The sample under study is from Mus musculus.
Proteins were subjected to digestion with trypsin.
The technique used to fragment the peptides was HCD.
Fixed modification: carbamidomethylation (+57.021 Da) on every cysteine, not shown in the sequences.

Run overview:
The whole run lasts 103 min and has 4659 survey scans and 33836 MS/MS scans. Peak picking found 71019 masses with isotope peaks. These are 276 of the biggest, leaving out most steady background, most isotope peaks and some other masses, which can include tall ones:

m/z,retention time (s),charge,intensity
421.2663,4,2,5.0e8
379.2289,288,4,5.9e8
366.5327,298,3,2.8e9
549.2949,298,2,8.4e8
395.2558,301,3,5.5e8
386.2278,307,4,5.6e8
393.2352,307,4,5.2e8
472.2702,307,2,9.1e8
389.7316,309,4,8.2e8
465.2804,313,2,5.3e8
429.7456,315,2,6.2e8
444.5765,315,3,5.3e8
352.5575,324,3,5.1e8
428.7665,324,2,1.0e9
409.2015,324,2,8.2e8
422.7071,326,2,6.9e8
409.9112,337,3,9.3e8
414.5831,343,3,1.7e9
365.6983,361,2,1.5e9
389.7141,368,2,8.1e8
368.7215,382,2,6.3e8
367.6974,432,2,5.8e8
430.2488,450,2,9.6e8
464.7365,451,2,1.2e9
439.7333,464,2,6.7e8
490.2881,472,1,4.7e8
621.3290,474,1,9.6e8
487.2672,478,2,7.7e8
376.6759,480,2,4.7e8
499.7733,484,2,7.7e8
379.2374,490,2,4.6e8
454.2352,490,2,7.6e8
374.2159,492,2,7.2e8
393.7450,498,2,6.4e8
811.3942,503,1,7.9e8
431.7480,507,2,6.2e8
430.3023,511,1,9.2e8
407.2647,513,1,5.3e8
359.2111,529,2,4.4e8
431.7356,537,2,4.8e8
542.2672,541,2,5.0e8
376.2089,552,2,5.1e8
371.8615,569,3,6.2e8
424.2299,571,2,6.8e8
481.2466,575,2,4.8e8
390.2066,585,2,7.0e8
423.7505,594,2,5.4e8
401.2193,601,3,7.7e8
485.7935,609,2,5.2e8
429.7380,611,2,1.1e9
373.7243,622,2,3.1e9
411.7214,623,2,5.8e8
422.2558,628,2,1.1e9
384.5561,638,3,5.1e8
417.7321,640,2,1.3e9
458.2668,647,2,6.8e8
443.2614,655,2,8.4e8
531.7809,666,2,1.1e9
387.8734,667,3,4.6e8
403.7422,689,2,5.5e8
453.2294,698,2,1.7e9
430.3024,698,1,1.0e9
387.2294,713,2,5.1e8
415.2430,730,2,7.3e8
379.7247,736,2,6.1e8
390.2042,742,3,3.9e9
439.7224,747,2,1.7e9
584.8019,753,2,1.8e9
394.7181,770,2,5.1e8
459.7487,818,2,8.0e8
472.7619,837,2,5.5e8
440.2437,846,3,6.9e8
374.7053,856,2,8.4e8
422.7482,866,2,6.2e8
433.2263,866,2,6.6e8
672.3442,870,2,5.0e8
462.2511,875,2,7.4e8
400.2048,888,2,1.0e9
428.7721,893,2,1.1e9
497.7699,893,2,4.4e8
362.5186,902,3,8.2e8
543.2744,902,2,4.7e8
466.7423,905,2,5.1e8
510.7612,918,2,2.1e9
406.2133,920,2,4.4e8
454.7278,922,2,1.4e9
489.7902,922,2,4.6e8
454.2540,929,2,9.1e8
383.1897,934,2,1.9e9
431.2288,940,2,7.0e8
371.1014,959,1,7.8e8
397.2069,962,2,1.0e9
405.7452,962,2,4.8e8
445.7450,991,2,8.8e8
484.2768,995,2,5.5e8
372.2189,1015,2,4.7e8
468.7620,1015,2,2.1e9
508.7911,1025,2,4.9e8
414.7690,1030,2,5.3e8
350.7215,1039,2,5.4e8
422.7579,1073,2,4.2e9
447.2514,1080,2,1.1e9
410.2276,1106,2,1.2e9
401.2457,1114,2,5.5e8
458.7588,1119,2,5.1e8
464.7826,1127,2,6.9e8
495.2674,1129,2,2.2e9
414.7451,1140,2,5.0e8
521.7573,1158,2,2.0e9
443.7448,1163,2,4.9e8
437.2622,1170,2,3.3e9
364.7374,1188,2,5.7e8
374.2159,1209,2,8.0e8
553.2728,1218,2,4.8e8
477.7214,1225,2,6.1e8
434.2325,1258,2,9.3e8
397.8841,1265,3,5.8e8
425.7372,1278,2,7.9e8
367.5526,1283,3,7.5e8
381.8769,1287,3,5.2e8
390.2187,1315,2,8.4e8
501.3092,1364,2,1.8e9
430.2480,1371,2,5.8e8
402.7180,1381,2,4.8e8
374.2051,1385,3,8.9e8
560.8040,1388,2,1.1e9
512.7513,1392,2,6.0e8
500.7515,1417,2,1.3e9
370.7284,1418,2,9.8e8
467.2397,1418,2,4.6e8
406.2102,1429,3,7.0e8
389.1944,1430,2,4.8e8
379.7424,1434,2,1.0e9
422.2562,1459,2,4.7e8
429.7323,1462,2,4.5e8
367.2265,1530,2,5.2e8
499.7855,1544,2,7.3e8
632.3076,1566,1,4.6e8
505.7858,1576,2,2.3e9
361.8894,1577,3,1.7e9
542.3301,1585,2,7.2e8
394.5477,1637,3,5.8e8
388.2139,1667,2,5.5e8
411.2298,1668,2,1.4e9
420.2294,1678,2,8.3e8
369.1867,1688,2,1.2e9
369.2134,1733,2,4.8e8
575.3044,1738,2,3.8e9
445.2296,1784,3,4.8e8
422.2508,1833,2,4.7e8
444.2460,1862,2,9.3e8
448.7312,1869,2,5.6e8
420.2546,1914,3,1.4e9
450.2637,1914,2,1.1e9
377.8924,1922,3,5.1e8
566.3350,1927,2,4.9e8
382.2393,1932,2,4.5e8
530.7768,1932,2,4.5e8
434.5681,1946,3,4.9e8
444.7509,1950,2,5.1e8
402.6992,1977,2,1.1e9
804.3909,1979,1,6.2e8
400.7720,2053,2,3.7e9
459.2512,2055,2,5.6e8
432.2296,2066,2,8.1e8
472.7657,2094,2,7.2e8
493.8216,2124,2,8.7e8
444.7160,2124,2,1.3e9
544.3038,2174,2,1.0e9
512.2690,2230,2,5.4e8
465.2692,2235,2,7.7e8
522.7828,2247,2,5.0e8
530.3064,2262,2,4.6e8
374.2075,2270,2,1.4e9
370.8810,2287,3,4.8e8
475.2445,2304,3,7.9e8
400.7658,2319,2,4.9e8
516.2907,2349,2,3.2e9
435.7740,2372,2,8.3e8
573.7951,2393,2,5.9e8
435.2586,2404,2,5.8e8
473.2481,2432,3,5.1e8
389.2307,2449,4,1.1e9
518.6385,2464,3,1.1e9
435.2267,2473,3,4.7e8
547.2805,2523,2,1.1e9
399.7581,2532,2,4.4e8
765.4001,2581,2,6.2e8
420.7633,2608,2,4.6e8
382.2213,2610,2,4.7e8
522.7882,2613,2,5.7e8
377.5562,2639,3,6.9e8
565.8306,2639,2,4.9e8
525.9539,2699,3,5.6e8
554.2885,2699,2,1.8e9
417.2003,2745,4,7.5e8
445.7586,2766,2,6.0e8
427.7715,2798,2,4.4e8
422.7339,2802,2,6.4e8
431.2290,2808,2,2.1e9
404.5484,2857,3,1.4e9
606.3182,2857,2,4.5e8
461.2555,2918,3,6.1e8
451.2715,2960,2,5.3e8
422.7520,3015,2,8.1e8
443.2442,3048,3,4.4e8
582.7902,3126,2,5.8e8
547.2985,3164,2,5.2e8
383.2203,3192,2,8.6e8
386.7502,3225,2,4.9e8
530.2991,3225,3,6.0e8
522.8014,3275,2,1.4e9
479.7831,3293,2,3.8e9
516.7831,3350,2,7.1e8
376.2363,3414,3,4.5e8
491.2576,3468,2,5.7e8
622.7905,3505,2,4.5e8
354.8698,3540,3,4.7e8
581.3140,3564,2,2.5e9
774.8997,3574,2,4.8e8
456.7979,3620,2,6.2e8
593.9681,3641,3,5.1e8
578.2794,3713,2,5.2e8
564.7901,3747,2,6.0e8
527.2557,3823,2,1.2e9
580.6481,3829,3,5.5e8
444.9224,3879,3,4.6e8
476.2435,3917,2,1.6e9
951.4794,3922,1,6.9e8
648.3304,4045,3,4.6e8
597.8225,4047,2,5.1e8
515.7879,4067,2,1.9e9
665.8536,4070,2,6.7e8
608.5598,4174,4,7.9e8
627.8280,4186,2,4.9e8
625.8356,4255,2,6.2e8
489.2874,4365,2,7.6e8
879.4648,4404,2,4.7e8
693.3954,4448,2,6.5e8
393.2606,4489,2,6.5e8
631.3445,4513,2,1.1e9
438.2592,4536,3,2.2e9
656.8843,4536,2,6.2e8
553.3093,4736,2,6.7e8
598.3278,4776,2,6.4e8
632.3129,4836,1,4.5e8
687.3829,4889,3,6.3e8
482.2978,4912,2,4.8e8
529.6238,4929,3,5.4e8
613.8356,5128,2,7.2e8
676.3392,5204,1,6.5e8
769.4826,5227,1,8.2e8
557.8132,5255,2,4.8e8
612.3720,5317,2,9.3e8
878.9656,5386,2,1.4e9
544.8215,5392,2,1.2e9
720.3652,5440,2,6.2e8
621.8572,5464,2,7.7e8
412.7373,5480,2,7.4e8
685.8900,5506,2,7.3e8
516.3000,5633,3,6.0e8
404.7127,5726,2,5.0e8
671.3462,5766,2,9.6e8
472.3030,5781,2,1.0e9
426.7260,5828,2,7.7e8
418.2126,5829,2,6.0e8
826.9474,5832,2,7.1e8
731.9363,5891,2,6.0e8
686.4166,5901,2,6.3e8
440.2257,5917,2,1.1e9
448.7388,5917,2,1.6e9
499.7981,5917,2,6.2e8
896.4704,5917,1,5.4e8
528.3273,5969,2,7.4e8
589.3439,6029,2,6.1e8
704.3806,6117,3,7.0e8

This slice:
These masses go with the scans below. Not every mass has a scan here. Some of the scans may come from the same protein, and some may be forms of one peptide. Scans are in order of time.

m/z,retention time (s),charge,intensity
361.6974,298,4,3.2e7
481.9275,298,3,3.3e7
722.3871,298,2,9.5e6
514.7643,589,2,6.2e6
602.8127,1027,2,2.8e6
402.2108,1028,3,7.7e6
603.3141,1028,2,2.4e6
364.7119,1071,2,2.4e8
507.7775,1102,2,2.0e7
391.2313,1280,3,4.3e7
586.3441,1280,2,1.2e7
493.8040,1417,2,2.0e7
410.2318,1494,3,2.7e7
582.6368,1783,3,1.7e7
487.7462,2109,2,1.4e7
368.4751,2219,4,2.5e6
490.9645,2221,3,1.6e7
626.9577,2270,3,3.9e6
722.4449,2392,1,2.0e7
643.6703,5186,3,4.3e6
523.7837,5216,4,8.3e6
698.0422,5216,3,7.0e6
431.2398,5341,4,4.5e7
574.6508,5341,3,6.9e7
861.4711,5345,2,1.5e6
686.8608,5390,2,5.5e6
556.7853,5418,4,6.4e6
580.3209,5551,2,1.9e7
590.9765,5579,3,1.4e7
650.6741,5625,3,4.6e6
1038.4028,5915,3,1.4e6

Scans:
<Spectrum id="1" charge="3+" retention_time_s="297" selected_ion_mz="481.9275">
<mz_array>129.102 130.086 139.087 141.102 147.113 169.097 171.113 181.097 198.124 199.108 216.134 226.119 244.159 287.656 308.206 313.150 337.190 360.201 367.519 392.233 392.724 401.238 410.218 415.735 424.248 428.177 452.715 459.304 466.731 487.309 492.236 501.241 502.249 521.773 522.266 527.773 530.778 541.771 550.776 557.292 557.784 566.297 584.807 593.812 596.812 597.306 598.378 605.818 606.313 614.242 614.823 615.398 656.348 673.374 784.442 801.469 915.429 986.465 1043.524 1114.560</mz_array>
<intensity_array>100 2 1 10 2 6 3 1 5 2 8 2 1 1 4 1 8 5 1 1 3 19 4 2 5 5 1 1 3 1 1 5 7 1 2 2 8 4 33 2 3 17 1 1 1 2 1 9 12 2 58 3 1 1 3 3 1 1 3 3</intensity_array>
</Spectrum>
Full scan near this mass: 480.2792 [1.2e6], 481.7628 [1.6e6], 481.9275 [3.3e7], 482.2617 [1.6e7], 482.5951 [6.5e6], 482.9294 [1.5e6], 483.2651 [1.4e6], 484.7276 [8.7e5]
Annotation: 129.102 (y1-H2O), 130.086 (y1-NH3), 141.102 (int PA-CO), 147.113 (y1), 169.097 (int PA), 198.124 (b2-H2O), 199.108 (b2-NH3), 216.134 (b2), 226.119 (int PAG), 308.206 (y5^2+), 313.150 (b7-H2O^2+), 392.233 (y7-H2O^2+), 392.724 (y7-NH3^2+), 401.238 (y7^2+), 410.218 (y12^3+), 428.177 (int PAGSD), 459.304 (y4), 521.773 (y10-H2O^2+), 522.266 (y10-NH3^2+), 530.778 (y10^2+), 557.292 (y11-H2O^2+), 557.784 (y11-NH3^2+), 566.297 (y11^2+), 598.378 (y5-NH3), 605.818 (y12-H2O^2+), 606.313 (y12-NH3^2+), 614.823 (y12^2+), 784.442 (y7-NH3), 801.469 (y7), 1043.524 (y10-NH3), 1114.560 (y11-NH3)
Plausible peptides:
* SKPAGSDGERRGVK | very high
Protein: Heterogeneous nuclear ribonucleoprotein U-like protein 2 (Hnrnpul2, Q00PI9)

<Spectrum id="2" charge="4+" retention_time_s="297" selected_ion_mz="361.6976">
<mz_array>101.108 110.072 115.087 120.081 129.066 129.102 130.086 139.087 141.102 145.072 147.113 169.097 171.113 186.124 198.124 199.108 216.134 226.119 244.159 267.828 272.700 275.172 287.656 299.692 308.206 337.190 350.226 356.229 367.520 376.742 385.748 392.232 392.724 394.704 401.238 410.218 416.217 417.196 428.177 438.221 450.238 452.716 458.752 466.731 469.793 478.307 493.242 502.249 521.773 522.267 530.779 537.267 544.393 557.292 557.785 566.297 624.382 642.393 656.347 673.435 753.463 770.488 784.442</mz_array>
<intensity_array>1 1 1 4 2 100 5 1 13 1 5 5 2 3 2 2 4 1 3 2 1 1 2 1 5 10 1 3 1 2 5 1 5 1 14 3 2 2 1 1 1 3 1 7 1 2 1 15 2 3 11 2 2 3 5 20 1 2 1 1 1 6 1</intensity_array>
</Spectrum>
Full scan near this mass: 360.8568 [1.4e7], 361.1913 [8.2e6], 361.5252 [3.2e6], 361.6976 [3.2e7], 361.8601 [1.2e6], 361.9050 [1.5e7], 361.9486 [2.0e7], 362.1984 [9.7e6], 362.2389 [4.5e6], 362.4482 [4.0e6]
The same neutral mass as scan 1, at another charge and at about the same time. Shared peaks include scan 1's b2, y1, y5^2+, y7^2+, y10^2+, y11^2+ and y12^3+.
Annotation: 101.108 (immonium K), 129.102 (y1-H2O), 130.086 (y1-NH3), 147.113 (y1), 198.124 (b2-H2O), 199.108 (b2-NH3), 216.134 (b2), 226.119 (int PAG), 267.828 (y7^3+), 299.692 (y5-NH3^2+), 308.206 (y5^2+), 392.232 (y7-H2O^2+), 392.724 (y7-NH3^2+), 401.238 (y7^2+), 410.218 (y12^3+), 428.177 (int PAGSD), 450.238 (y8-NH3^2+), 458.752 (y8^2+), 493.242 (b10^2+), 521.773 (y10-H2O^2+), 522.267 (y10-NH3^2+), 530.779 (y10^2+), 557.292 (y11-H2O^2+), 557.785 (y11-NH3^2+), 566.297 (y11^2+), 784.442 (y7-NH3)
Plausible peptides:
* SKPAGSDGERRGVK | very high
Protein: Heterogeneous nuclear ribonucleoprotein U-like protein 2 (Hnrnpul2, Q00PI9)

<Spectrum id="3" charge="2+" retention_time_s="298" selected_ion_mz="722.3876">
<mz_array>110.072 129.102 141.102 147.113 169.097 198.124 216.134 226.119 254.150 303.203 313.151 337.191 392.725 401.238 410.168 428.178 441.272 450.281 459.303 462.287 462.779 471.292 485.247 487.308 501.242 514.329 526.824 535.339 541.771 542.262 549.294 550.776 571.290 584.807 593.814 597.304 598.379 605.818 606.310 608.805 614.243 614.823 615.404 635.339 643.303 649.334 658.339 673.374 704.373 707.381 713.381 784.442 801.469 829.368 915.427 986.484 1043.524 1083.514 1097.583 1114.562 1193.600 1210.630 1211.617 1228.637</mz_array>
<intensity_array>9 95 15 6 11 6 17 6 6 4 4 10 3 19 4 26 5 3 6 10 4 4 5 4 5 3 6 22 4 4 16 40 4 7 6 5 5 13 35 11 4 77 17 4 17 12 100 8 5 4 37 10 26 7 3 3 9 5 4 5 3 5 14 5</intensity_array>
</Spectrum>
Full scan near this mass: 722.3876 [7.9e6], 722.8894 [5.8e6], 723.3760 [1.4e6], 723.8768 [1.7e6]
Same neutral mass as scan 1, at another charge and at about the same time. The peaks in common include scan 1's b2, y1, y4, y7, y7^2+ and y12^2+.
Annotation: 129.102 (y1-H2O), 141.102 (int PA-CO), 147.113 (y1), 169.097 (int PA), 198.124 (b2-H2O), 216.134 (b2), 226.119 (int PAG), 303.203 (y3), 313.151 (b7-H2O^2+), 392.725 (y7-NH3^2+), 401.238 (y7^2+), 428.178 (int PAGSD), 459.303 (y4), 571.290 (b11^2+), 598.379 (y5-NH3), 605.818 (y12-H2O^2+), 606.310 (y12-NH3^2+), 614.823 (y12^2+), 615.404 (y5), 643.303 (b7), 649.334 (b13^2+), 713.381 (parent-H2O^2+), 784.442 (y7-NH3), 801.469 (y7), 829.368 (b9), 1043.524 (y10-NH3), 1114.562 (y11-NH3), 1210.630 (y12-H2O), 1211.617 (y12-NH3), 1228.637 (y12)
Plausible peptides:
* SKPAGSDGERRGVK | high
Protein: Heterogeneous nuclear ribonucleoprotein U-like protein 2 (Hnrnpul2, Q00PI9)

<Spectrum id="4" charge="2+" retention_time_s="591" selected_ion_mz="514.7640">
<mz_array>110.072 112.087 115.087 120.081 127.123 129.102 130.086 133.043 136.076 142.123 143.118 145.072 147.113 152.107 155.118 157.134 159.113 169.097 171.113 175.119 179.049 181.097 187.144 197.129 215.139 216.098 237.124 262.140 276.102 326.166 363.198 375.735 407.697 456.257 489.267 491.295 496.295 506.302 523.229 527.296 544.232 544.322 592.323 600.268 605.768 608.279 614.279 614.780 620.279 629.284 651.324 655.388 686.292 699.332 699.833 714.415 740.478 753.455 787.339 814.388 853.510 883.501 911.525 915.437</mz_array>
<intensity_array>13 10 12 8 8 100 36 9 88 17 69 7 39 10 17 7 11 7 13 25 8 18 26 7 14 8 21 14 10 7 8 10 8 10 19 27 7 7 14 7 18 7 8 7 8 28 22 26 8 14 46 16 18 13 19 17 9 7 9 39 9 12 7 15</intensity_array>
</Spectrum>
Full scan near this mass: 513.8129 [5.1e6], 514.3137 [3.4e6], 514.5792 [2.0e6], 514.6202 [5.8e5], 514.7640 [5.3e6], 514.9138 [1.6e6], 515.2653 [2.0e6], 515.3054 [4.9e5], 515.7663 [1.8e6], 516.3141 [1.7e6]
Annotation: no assignments
Plausible peptides: unidentified

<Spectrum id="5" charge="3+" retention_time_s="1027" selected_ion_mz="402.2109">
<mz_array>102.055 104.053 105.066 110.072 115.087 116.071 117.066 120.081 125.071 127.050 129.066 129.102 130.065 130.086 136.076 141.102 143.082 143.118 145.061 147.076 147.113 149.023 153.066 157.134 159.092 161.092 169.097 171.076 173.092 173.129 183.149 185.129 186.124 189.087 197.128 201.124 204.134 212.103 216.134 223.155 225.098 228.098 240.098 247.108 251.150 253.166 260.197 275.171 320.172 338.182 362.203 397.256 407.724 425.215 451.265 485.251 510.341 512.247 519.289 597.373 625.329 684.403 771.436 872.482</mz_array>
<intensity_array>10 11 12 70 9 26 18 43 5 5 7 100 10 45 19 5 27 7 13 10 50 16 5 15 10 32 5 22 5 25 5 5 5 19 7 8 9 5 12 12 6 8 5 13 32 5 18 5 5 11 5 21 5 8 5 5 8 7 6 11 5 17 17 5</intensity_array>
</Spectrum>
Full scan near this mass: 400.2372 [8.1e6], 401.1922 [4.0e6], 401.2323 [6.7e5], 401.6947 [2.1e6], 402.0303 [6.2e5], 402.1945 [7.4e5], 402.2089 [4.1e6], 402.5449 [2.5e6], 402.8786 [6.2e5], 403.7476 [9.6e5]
Annotation: 110.072 (immonium H), 117.066 (a2), 127.050 (b2-H2O), 129.102 (y1-H2O), 130.086 (y1-NH3), 145.061 (b2), 147.113 (y1), 228.098 (b3-H2O), 260.197 (y2), 320.172 (int SLH-H2O), 338.182 (int SLH), 397.256 (y3), 425.215 (int SSLH), 451.265 (int SLHL), 510.341 (y4), 597.373 (y5), 684.403 (y6), 771.436 (y7), 872.482 (y8)
Plausible peptides:
* GSTSTSSSLHLK | very high
Protein: Telomerase protein component 1 (Tep1, P97499)

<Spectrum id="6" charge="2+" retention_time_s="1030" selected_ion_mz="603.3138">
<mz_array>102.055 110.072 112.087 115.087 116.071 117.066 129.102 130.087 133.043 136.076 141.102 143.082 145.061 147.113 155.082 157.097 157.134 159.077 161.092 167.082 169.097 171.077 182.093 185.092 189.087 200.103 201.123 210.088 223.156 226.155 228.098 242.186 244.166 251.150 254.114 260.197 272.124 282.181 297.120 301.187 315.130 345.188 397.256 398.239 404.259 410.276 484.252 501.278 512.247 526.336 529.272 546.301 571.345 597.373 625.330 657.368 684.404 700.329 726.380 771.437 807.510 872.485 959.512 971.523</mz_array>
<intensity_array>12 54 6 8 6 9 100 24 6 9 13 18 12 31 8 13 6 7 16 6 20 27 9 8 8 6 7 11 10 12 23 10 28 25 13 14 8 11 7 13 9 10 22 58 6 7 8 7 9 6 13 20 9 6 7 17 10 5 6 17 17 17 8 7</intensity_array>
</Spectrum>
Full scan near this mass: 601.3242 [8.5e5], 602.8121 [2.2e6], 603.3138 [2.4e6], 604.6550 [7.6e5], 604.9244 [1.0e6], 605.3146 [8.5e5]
Annotation: 110.072 (immonium H), 117.066 (a2), 129.102 (y1-H2O), 130.087 (y1-NH3), 145.061 (b2), 147.113 (y1), 228.098 (b3-H2O), 242.186 (y2-H2O), 260.197 (y2), 315.130 (b4-H2O), 397.256 (y3), 597.373 (y5), 684.404 (y6), 771.437 (y7), 872.485 (y8), 959.512 (y9)
Plausible peptides:
* GSTSTSSSLHLK via the M+1 peak | very high
Protein: Telomerase protein component 1 (Tep1, P97499)

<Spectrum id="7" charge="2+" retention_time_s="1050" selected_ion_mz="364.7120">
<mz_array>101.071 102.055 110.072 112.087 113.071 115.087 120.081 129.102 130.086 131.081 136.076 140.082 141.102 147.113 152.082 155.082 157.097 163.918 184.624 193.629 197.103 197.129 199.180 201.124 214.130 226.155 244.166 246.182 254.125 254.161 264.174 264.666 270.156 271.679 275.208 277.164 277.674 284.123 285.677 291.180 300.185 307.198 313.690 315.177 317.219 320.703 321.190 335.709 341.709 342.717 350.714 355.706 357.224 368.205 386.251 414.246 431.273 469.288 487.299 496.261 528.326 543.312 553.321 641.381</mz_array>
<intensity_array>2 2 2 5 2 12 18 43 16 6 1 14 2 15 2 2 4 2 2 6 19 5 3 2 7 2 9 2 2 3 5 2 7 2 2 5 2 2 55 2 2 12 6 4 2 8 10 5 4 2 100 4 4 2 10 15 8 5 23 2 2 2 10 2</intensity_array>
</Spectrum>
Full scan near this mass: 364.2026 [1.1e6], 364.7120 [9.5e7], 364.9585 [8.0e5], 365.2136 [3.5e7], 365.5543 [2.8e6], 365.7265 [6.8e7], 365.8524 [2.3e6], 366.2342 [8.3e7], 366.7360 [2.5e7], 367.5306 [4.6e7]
Annotation: no assignments
Plausible peptides: unassigned

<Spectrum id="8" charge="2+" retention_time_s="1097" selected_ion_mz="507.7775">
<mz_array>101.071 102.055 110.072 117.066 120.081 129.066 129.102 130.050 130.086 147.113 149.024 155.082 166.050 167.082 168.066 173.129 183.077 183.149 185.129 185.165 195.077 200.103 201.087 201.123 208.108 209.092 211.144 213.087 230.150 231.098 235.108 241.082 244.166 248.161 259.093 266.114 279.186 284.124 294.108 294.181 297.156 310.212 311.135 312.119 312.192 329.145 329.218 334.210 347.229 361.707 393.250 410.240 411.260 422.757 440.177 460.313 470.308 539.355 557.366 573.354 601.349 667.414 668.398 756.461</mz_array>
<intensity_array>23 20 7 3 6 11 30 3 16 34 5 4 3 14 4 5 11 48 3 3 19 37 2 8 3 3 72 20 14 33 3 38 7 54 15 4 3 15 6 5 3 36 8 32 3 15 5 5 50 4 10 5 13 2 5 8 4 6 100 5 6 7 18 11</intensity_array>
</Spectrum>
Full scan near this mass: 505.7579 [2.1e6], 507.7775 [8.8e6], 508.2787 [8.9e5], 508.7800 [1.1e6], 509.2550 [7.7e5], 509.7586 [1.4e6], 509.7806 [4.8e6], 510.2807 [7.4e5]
Annotation: 101.071 (immonium Q), 102.055 (a1), 129.102 (y1-H2O), 130.086 (y1-NH3), 147.113 (y1), 173.129 (int VT-CO), 183.077 (int EA-H2O), 183.149 (int PI-CO), 200.103 (int AQ), 201.087 (int EA), 201.123 (int VT), 211.144 (int PI), 230.150 (y2-H2O), 231.098 (a2), 241.082 (b2-H2O), 248.161 (y2), 259.093 (b2), 279.186 (y5^2+), 297.156 (int AQP), 310.212 (int PIV), 311.135 (int EAQ-H2O), 312.119 (b3-H2O), 329.145 (int EAQ), 329.218 (y3-H2O), 334.210 (y6-H2O^2+), 347.229 (y3), 410.240 (int AQPI), 411.260 (int PIVT), 440.177 (b4-H2O), 460.313 (y4), 539.355 (y5-H2O), 557.366 (y5), 667.414 (y6-H2O), 668.398 (y6-NH3), 756.461 (y7)
Plausible peptides:
* EEAQPIVTK | very high
Protein: Heterogeneous nuclear ribonucleoprotein U-like protein 2 (Hnrnpul2, Q00PI9)

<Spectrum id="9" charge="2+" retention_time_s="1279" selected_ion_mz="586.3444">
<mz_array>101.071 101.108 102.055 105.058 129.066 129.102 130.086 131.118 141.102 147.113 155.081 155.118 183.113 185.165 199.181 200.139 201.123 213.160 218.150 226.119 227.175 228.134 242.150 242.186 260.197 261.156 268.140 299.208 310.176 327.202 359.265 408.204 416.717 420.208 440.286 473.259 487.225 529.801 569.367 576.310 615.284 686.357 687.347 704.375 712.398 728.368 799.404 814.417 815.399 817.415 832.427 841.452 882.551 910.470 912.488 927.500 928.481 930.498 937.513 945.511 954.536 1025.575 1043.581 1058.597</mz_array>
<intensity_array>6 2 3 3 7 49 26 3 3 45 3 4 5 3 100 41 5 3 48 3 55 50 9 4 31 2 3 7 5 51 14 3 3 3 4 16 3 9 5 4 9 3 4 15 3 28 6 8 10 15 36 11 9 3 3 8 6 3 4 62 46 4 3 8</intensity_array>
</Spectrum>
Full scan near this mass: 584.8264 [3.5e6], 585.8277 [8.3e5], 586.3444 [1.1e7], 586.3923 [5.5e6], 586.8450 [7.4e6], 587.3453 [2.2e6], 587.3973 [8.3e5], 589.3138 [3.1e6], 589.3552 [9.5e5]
Annotation: 101.071 (immonium Q), 101.108 (immonium K), 129.102 (y1-H2O), 130.086 (y1-NH3), 147.113 (y1), 199.181 (a2), 200.139 (y2-H2O), 201.123 (y2-NH3), 218.150 (y2), 227.175 (b2), 242.150 (int LQ), 408.204 (y7-NH3^2+), 416.717 (y7^2+), 420.208 (y4), 473.259 (y8^2+), 487.225 (int QRSD), 529.801 (y9^2+), 576.310 (y5), 686.357 (y6-H2O), 687.347 (y6-NH3), 704.375 (y6), 814.417 (y7-H2O), 815.399 (y7-NH3), 832.427 (y7), 927.500 (y8-H2O), 928.481 (y8-NH3), 937.513 (b8-NH3), 945.511 (y8), 954.536 (b8), 1025.575 (b9), 1058.597 (y9)
Plausible peptides:
* LLLQQRSDAK | very high
Protein: Isopentenyl-diphosphate Delta-isomerase 1 (Idi1, P58044)

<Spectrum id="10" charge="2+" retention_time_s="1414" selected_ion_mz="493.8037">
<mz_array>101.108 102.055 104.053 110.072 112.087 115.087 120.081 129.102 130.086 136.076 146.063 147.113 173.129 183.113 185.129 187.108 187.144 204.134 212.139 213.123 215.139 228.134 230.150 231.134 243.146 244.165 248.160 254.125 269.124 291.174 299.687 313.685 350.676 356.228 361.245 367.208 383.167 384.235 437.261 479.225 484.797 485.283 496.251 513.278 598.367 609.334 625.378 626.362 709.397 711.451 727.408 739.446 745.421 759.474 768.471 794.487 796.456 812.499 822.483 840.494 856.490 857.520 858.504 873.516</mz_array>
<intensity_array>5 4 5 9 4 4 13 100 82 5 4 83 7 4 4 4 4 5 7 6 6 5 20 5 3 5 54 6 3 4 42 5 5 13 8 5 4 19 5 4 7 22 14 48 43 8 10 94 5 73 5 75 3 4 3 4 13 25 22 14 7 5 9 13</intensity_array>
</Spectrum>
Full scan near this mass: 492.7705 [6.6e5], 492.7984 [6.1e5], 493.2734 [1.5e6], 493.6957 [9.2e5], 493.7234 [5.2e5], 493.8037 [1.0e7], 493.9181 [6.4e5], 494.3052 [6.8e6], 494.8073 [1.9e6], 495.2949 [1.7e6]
Annotation: 101.108 (immonium K), 102.055 (immonium E), 112.087 (immonium R-NH3), 129.102 (y1-H2O), 130.086 (y1-NH3), 147.113 (y1), 187.144 (int LT-CO), 215.139 (int LT), 228.134 (b2), 230.150 (y2-H2O), 231.134 (y2-NH3), 248.160 (y2), 313.685 (b5^2+), 361.245 (y3), 367.208 (b3-NH3), 384.235 (b3), 437.261 (y7^2+), 484.797 (parent-H2O^2+), 485.283 (a4), 496.251 (b4-NH3), 513.278 (b4), 598.367 (a5), 609.334 (b5-NH3), 626.362 (b5), 711.451 (a6), 739.446 (b6), 759.474 (y6), 812.499 (a7), 822.483 (b7-H2O), 840.494 (b7), 856.490 (y7-NH3), 873.516 (y7)
Plausible peptides:
* INRELLTK | very high
Protein: Probable arginine--tRNA ligase, mitochondrial (Rars2, Q3U186)

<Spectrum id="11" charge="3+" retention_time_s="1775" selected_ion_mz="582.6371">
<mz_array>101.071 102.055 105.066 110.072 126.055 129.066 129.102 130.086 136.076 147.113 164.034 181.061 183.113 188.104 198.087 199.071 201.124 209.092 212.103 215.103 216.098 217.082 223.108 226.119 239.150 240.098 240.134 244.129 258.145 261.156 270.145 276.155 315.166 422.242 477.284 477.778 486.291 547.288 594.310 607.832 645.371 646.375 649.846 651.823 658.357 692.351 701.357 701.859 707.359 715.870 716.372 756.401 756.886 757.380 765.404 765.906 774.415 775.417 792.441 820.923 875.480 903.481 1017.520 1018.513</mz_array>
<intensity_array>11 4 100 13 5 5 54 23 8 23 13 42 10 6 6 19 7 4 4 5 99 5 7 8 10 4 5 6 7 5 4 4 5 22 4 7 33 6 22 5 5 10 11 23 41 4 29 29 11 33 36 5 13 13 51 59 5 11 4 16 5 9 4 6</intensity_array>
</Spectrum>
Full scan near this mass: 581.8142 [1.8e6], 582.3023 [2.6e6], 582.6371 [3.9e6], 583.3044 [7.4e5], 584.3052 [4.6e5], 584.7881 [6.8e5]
Annotation: 101.071 (immonium Q), 102.055 (immonium E), 129.102 (y1-H2O), 130.086 (y1-NH3), 147.113 (y1), 188.104 (a2), 198.087 (b2-H2O), 199.071 (b2-NH3), 216.098 (b2), 258.145 (y2-H2O), 276.155 (y2), 315.166 (b3), 477.284 (y8-H2O^2+), 477.778 (y8-NH3^2+), 486.291 (y8^2+), 607.832 (y10^2+), 649.846 (y11-NH3^2+), 658.357 (y11^2+), 707.359 (y12-NH3^2+), 715.870 (y12^2+), 716.372 (y12^2+ iso1), 756.401 (y13-H2O^2+), 756.886 (y13-NH3^2+), 765.404 (y13^2+), 765.906 (y13^2+ iso1), 820.923 (y14-NH3^2+)
Plausible peptides:
* SQVDTQDQARRLAEK via the M+1 peak | very high
Protein: Probable arginine--tRNA ligase, mitochondrial (Rars2, Q3U186)

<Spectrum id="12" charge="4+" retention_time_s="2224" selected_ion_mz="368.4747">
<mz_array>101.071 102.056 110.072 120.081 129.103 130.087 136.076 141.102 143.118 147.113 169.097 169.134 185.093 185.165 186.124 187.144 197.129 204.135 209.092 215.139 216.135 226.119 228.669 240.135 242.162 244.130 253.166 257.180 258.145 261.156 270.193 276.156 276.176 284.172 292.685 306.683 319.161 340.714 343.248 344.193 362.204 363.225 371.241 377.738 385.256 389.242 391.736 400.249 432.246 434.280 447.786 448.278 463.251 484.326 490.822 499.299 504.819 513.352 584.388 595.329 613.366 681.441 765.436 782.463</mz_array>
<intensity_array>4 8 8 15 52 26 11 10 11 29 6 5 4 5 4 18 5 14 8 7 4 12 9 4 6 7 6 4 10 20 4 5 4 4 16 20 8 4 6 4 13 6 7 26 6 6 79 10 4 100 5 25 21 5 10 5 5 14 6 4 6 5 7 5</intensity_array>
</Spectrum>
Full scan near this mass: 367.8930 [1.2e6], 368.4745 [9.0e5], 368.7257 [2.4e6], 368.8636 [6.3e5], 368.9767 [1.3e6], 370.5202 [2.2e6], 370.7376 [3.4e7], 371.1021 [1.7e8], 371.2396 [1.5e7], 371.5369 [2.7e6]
Annotation: 102.056 (immonium E), 129.103 (y1-H2O), 130.087 (y1-NH3), 143.118 (a2), 147.113 (y1), 242.162 (b4^2+), 244.130 (y2-NH3), 261.156 (y2), 306.683 (b5^2+), 344.193 (y3-H2O), 362.204 (y3), 363.225 (b6^2+), 391.736 (b7^2+), 448.278 (b8^2+), 463.251 (y4), 504.819 (b9^2+), 595.329 (b5-NH3), 765.436 (b7-NH3), 782.463 (b7)
Plausible peptides:
* VARREIGILTTNK | very high
Protein: Abl interactor 1 (Abi1, Q8CBW3) (or a close relative)

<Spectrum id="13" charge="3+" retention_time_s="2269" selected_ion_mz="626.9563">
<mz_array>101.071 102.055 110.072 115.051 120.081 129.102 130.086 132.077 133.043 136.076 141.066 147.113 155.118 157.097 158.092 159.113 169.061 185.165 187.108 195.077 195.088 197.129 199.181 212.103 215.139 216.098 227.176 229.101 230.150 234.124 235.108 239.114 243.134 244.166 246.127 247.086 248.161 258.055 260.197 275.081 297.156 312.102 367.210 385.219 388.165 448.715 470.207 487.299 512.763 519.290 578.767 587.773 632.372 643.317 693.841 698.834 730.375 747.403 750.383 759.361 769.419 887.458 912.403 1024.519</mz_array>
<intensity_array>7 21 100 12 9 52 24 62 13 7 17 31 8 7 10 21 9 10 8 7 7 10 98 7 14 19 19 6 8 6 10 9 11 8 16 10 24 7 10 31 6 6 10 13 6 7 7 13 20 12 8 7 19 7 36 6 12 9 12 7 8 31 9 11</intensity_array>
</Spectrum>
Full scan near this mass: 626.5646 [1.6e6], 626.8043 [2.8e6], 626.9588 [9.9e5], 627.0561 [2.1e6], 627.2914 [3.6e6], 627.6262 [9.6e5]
Annotation: no assignments
Plausible peptides: unassigned

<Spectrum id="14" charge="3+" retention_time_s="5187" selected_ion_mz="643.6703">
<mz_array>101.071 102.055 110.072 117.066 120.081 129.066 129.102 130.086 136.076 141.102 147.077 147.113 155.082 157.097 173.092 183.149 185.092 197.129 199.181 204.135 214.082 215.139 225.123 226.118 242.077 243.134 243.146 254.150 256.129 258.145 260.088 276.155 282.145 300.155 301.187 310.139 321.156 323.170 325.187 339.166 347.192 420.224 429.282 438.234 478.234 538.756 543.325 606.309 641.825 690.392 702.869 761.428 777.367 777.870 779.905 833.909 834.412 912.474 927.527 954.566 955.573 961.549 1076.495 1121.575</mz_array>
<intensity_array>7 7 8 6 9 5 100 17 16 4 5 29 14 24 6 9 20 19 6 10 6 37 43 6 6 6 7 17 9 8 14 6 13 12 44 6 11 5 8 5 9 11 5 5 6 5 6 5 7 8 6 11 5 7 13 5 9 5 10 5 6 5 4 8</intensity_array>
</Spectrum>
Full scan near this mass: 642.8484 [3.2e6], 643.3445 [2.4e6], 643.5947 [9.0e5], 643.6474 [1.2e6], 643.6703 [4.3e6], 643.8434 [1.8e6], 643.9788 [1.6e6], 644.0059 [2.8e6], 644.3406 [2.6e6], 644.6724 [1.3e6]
Annotation: 102.055 (a1), 120.081 (immonium F), 129.102 (y1-H2O), 130.086 (y1-NH3), 147.113 (y1), 204.135 (y2), 215.139 (a2), 225.123 (b2-H2O), 226.118 (int GAP), 243.134 (b2), 282.145 (b3-H2O), 300.155 (b3), 301.187 (y3), 323.170 (int APGP), 339.166 (int PGPS), 429.282 (y4), 438.234 (int PGPSV), 543.325 (y5), 690.392 (y6), 702.869 (y13^2+), 761.428 (y7), 779.905 (y15^2+), 961.549 (y9), 1121.575 (y10)
Plausible peptides:
* ELGAPGPSVCSLAFNKPGK | very high
Protein: Telomerase protein component 1 (Tep1, P97499)

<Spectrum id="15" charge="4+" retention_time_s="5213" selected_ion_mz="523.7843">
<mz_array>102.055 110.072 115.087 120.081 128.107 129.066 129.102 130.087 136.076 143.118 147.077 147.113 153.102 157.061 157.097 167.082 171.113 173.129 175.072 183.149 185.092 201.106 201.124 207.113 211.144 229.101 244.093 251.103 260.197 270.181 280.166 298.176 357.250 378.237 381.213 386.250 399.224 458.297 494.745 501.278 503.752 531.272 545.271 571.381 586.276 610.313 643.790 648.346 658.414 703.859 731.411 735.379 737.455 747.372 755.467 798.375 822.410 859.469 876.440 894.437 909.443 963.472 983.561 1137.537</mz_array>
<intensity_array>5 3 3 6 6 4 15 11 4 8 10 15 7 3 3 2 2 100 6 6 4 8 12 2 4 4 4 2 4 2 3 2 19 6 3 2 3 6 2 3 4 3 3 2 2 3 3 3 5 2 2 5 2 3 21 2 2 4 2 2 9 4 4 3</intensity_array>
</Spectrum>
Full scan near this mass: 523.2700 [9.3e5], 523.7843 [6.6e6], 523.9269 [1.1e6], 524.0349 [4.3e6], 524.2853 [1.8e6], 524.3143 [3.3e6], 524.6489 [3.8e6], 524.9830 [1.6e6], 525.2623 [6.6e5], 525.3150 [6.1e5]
Annotation: 120.081 (immonium F), 129.102 (y1-H2O), 130.087 (y1-NH3), 147.077 (int SS-CO), 147.113 (y1), 157.061 (int SS-H2O), 157.097 (int PS-CO), 167.082 (int PS-H2O), 173.129 (a2), 175.072 (int SS), 183.149 (int PL-CO), 185.092 (int PS), 201.106 (int PM-CO), 201.124 (b2), 211.144 (int PL), 229.101 (int PM), 260.197 (y2), 280.166 (int PSI-H2O), 298.176 (int PSI), 357.250 (y3), 378.237 (y7^2+), 386.250 (int RTK), 399.224 (int PSIT), 458.297 (y4), 501.278 (int DRTK), 571.381 (y5), 658.414 (y6), 737.455 (y7-H2O), 755.467 (y7), 859.469 (y15^2+), 983.561 (y9)
Plausible peptides:
* SLSSSFDRTKPMPSITPLK | very high
Protein: Adhesion G-protein coupled receptor G7 (Adgrg7, Q8BM96)

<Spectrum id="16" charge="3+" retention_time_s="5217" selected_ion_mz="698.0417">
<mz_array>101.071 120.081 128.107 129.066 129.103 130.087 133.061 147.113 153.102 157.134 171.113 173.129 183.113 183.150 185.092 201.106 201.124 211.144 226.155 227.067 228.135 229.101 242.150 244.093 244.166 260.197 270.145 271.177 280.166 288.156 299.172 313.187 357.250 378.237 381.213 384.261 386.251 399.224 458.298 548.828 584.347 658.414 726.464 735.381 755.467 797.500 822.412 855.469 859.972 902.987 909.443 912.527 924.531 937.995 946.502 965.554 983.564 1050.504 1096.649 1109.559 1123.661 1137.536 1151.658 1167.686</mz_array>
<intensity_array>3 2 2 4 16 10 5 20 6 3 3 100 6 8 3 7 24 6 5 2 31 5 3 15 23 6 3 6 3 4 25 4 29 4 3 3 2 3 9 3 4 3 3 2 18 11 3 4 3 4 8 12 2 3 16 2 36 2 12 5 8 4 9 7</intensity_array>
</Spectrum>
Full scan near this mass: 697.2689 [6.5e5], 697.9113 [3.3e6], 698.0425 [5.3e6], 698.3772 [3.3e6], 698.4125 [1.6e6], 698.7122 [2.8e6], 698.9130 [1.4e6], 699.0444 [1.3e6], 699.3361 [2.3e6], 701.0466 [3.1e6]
Same neutral mass as scan 15, in a different charge state and at about the same time. Shared peaks include that scan's y1, y2, y3, y4, y6, y7, y7^2+ and y9.
Annotation: 120.081 (immonium F), 129.103 (y1-H2O), 130.087 (y1-NH3), 147.113 (y1), 173.129 (a2), 183.113 (b2-H2O), 183.150 (int PL-CO), 185.092 (int PS), 201.106 (int PM-CO), 201.124 (b2), 211.144 (int PL), 226.155 (int KP), 229.101 (int PM), 260.197 (y2), 270.145 (b3-H2O), 288.156 (b3), 357.250 (y3), 378.237 (y7^2+), 386.251 (int RTK), 399.224 (int PSIT), 458.298 (y4), 658.414 (y6), 755.467 (y7), 902.987 (y16^2+), 937.995 (y17-NH3^2+), 946.502 (y17^2+), 965.554 (y9-H2O), 983.564 (y9), 1109.559 (b10)
Plausible peptides:
* SLSSSFDRTKPMPSITPLK | very high
Protein: Adhesion G-protein coupled receptor G7 (Adgrg7, Q8BM96)
Likely interfering peptide: GAVAIADAVRGGLPK (2+), giving 129.066 (b2), 228.135 (b3), 244.166 (y2), 299.172 (b4), 726.464 (y7), 797.500 (y8), 912.527 (y9), 924.531 (b10), 1096.649 (y11), 1151.658 (b13), 1167.686 (y12)

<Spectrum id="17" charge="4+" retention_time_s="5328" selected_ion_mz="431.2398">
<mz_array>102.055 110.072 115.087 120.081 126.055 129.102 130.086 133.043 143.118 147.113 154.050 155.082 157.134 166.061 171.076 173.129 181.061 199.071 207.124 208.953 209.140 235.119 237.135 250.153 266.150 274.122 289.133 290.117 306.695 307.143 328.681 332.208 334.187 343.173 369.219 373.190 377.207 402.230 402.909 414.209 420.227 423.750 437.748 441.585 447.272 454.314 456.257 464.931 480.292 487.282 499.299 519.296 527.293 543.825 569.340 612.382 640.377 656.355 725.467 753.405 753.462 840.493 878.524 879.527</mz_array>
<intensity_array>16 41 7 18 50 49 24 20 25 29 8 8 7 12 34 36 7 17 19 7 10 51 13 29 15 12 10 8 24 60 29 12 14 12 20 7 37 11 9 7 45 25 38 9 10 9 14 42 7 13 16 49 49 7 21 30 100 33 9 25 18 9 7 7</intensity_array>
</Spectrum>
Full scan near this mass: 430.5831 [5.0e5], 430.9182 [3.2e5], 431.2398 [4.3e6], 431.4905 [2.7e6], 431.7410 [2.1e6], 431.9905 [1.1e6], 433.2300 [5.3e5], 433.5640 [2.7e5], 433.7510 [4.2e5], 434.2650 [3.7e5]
Annotation: 102.055 (a1), 110.072 (immonium H), 129.102 (y1-H2O), 130.086 (y1-NH3), 133.043 (immonium C(cam)), 147.113 (y1), 199.071 (b2-H2O), 289.133 (y2-H2O), 290.117 (y2-NH3), 307.143 (y2), 328.681 (y5^2+), 334.187 (int PHV), 343.173 (int ADR), 373.190 (int VLC), 377.207 (y6^2+), 402.909 (y10^3+), 414.209 (int ADRA), 420.227 (y3), 447.272 (int LPHV), 454.314 (int RALL), 456.257 (int LADR), 464.931 (y12^3+), 519.296 (y4), 656.355 (y5), 753.405 (y6)
Plausible peptides:
* ESLADRALLPHVLCK | very high
Protein: Heterogeneous nuclear ribonucleoprotein U-like protein 2 (Hnrnpul2, Q00PI9)

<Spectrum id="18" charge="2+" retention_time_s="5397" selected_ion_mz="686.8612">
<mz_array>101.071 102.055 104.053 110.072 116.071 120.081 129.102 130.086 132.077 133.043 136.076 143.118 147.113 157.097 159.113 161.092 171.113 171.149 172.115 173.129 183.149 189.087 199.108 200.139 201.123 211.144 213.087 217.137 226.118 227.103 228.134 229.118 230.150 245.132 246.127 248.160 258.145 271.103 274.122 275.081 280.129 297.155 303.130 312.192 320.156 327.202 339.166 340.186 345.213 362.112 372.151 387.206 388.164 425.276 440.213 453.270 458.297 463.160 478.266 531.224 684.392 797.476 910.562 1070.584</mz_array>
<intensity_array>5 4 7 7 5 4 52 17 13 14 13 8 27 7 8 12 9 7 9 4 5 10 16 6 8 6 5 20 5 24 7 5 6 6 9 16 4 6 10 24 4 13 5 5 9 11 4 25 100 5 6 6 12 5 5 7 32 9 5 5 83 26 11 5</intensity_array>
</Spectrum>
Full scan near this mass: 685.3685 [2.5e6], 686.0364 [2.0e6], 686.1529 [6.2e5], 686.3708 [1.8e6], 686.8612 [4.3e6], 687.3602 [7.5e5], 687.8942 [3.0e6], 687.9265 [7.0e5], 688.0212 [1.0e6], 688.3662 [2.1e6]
Annotation: 102.055 (immonium E), 129.102 (y1-H2O), 130.086 (y1-NH3), 133.043 (immonium C(cam)), 147.113 (y1), 161.092 (a2), 171.113 (int PT-CO), 183.149 (int LP-CO), 189.087 (b2), 199.108 (int PT), 211.144 (int LP), 227.103 (int PE), 230.150 (y2-H2O), 246.127 (int CL-CO), 248.160 (y2), 274.122 (int CL), 275.081 (int NC), 303.130 (b3), 312.192 (int LPT), 327.202 (y3-H2O), 340.186 (int LPE), 345.213 (y3), 362.112 (int SNC), 387.206 (int CLL), 388.164 (int NCL), 453.270 (int LLPE), 458.297 (y4), 463.160 (b4), 684.392 (y6), 797.476 (y7), 910.562 (y8), 1070.584 (y9)
Plausible peptides:
* TSNCLLPELPTK | very high
Protein: Telomerase protein component 1 (Tep1, P97499)

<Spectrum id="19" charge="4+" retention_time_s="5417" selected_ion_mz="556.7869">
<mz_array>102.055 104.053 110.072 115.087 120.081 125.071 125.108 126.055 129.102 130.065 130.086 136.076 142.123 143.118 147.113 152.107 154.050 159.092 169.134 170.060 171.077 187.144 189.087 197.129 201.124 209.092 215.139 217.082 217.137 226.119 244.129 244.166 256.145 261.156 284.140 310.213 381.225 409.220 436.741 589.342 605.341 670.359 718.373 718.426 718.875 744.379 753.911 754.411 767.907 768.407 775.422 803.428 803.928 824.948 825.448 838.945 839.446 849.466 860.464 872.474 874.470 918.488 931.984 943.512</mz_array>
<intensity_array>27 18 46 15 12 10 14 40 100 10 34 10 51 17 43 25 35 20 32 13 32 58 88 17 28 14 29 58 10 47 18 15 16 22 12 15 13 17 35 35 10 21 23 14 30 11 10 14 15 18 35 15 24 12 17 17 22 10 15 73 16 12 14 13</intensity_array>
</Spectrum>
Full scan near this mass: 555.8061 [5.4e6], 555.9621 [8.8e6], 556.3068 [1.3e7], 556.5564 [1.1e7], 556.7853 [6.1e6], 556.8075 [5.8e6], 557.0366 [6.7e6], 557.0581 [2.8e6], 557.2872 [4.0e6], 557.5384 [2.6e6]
Annotation: 102.055 (immonium E), 104.053 (immonium M), 110.072 (immonium H), 129.102 (y1-H2O), 130.086 (y1-NH3), 147.113 (y1), 159.092 (immonium W), 189.087 (a2), 201.124 (y2-NH3), 217.082 (b2), 310.213 (int PVL), 409.220 (int ASLH), 436.741 (y7^2+), 589.342 (y5), 775.422 (y6), 872.474 (y7), 943.512 (y8)
Plausible peptides:
* SEASLHPVLMSEAPWNTRAK | high
Protein: Actin-like protein 6A (Actl6a, Q9Z2N8)

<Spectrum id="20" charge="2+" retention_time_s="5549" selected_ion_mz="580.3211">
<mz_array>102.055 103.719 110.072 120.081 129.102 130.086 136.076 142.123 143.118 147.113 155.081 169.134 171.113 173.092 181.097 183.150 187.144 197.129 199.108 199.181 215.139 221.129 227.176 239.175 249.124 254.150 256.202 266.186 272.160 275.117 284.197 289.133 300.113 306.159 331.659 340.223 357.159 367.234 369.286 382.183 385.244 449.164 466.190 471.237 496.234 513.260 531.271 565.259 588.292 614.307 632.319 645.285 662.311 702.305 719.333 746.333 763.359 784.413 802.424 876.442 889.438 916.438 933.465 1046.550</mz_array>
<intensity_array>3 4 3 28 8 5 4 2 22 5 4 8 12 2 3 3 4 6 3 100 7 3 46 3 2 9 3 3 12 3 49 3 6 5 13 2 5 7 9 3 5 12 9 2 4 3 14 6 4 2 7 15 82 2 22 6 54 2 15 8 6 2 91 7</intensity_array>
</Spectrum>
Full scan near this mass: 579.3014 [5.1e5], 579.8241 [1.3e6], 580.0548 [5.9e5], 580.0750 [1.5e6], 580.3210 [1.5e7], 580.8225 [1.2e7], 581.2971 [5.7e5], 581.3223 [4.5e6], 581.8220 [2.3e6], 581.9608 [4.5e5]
Annotation: 143.118 (int LG-CO), 169.134 (int PV-CO), 171.113 (int LG), 181.097 (int TP-H2O), 187.144 (int IT-CO), 197.129 (int PV), 199.108 (int TP), 199.181 (a2), 215.139 (int IT), 227.176 (b2), 254.150 (int GIT-H2O), 256.202 (a3), 266.186 (b3-H2O), 272.160 (int GIT), 284.197 (b3), 289.133 (y2-NH3), 306.159 (y2), 331.659 (y5^2+), 357.159 (int PVC), 382.183 (y6^2+), 385.244 (int LGIT), 449.164 (y3-NH3), 466.190 (y3), 513.260 (int PVCR), 565.259 (y4), 645.285 (y5-NH3), 662.311 (y5), 746.333 (y6-NH3), 763.359 (y6), 876.442 (y7), 916.438 (y8-NH3), 933.465 (y8), 1046.550 (y9)
Plausible peptides:
* LLGITPVCRM | very high
Protein: Probable arginine--tRNA ligase, mitochondrial (Rars2, Q3U186)

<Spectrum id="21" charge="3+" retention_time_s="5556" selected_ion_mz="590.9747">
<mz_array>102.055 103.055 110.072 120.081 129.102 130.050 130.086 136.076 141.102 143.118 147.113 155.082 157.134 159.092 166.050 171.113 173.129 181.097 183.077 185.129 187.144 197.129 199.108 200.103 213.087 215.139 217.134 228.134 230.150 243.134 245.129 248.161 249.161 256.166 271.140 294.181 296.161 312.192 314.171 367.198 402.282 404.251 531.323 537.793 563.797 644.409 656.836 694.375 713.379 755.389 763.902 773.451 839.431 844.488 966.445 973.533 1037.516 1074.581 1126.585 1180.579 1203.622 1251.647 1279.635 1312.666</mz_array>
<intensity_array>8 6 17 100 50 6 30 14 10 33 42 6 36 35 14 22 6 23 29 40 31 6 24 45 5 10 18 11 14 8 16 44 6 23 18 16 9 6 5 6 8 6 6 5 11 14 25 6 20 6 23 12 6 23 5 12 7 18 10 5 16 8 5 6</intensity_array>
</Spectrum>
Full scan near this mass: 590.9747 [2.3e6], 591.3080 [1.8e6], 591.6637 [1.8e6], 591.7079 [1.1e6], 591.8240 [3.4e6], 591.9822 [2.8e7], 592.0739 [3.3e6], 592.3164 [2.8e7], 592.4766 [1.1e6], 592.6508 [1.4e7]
Annotation: 120.081 (immonium F), 129.102 (y1-H2O), 130.086 (y1-NH3), 136.076 (immonium Y), 147.113 (y1), 159.092 (immonium W), 217.134 (a2), 230.150 (y2-H2O), 245.129 (b2), 248.161 (y2), 294.181 (int PTL-H2O), 312.192 (int PTL), 404.251 (y4), 563.797 (y11^2+), 656.836 (y12^2+), 713.379 (y13^2+), 755.389 (y7), 763.902 (y14^2+), 1126.585 (y11), 1312.666 (y12)
Plausible peptides:
* FPTLWSGARSTYGVTK | high
Protein: Heterogeneous nuclear ribonucleoprotein U-like protein 2 (Hnrnpul2, Q00PI9)

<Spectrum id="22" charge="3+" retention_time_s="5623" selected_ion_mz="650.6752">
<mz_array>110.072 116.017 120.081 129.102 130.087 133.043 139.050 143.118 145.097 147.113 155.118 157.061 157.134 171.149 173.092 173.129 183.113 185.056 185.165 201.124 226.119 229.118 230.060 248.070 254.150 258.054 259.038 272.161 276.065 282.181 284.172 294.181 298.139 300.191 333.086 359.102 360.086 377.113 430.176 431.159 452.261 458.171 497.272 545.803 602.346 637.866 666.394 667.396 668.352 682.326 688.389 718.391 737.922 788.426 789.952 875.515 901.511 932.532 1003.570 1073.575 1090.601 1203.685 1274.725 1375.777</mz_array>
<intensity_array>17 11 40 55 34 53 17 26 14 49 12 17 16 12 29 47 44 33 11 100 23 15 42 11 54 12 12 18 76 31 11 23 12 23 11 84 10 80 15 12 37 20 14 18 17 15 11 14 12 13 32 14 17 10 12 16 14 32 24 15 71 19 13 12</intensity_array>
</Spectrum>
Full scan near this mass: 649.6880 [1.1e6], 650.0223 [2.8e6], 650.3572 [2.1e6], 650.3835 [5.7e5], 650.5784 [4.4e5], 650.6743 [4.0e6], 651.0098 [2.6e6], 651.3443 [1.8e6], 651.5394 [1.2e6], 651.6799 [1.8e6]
Annotation: 120.081 (immonium F), 129.102 (y1-H2O), 130.087 (y1-NH3), 133.043 (a1), 145.097 (int TA-CO), 147.113 (y1), 173.092 (int TA), 173.129 (int TV-CO), 183.113 (int TV-H2O), 201.124 (int TV), 226.119 (int AGP), 248.070 (a2), 254.150 (int VTA-H2O), 258.054 (b2-H2O), 272.161 (int VTA), 276.065 (b2), 282.181 (int TVV-H2O), 294.181 (y2), 300.191 (int TVV), 359.102 (b3-H2O), 377.113 (b3), 458.171 (b4-H2O), 545.803 (y10^2+), 602.346 (y11^2+), 637.866 (y12^2+), 688.389 (y13^2+), 737.922 (y14^2+), 875.515 (y7), 932.532 (y8), 1003.570 (y9), 1073.575 (y10-NH3), 1090.601 (y10), 1203.685 (y11), 1274.725 (y12), 1375.777 (y13)
Plausible peptides:
* CDTVVTAISAGPRTLNFK | very high
Protein: Probable arginine--tRNA ligase, mitochondrial (Rars2, Q3U186)

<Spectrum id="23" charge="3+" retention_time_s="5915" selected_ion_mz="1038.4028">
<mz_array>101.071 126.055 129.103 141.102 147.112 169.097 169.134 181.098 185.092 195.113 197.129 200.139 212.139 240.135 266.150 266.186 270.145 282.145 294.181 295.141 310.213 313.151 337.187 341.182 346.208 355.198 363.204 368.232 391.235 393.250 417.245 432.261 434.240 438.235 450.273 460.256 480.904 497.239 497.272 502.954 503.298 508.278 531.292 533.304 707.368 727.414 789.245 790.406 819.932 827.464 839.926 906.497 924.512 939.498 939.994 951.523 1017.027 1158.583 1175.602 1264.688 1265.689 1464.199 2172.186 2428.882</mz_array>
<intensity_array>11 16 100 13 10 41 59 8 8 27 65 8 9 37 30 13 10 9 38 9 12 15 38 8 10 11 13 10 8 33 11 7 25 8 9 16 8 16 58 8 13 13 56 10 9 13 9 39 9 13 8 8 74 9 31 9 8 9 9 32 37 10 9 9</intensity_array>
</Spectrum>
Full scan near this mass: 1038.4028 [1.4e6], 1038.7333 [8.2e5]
Annotation: no assignments
Plausible peptides: unidentified

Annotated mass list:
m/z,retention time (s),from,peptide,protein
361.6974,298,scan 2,SKPAGSDGERRGVK,Hnrnpul2
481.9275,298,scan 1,SKPAGSDGERRGVK,Hnrnpul2
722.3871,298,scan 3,SKPAGSDGERRGVK,Hnrnpul2
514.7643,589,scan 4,not assigned,-
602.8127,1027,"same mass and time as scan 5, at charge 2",GSTSTSSSLHLK,Tep1
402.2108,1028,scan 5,GSTSTSSSLHLK,Tep1
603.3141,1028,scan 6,GSTSTSSSLHLK via the M+1 peak,Tep1
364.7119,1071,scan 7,not assigned,-
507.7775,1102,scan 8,EEAQPIVTK,Hnrnpul2
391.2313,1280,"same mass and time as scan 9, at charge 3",LLLQQRSDAK,Idi1
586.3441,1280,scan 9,LLLQQRSDAK,Idi1
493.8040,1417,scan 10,INRELLTK,Rars2
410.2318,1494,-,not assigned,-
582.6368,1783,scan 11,SQVDTQDQARRLAEK via the M+1 peak,Rars2
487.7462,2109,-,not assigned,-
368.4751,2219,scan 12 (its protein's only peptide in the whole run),VARREIGILTTNK,Abi1 (or a close relative) (rests on one peptide)
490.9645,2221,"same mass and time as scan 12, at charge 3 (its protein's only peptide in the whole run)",VARREIGILTTNK,Abi1 (or a close relative) (rests on one peptide)
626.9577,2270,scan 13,not assigned,-
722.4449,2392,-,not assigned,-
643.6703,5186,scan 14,ELGAPGPSVCSLAFNKPGK,Tep1
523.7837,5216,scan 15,SLSSSFDRTKPMPSITPLK,Adgrg7
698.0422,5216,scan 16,SLSSSFDRTKPMPSITPLK,Adgrg7
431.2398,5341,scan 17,ESLADRALLPHVLCK,Hnrnpul2
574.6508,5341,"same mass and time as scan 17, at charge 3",ESLADRALLPHVLCK,Hnrnpul2
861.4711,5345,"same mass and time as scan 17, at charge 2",ESLADRALLPHVLCK,Hnrnpul2
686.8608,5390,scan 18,TSNCLLPELPTK,Tep1
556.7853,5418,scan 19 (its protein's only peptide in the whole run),SEASLHPVLMSEAPWNTRAK,Actl6a (rests on one peptide)
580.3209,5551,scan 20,LLGITPVCRM,Rars2
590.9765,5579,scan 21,FPTLWSGARSTYGVTK,Hnrnpul2
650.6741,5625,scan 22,CDTVVTAISAGPRTLNFK,Rars2
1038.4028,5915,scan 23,not assigned,-

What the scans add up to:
- Scans 1, 2, 3, 8, 17 and 21: 4 peptides of Heterogeneous nuclear ribonucleoprotein U-like protein 2 (Hnrnpul2, Q00PI9). These scans cover residues 186-199, 272-287, 390-404 and 614-622 of its 745 residues.
- Scans 5, 6, 14 and 18: 3 peptides of Telomerase protein component 1 (Tep1, P97499). These scans cover residues 146-157, 1844-1862 and 2359-2370 of its 2629 residues.
- Scans 10, 11, 20 and 22: 4 peptides of Probable arginine--tRNA ligase, mitochondrial (Rars2, Q3U186). These scans cover residues 57-71, 74-99 and 569-578 of its 578 residues.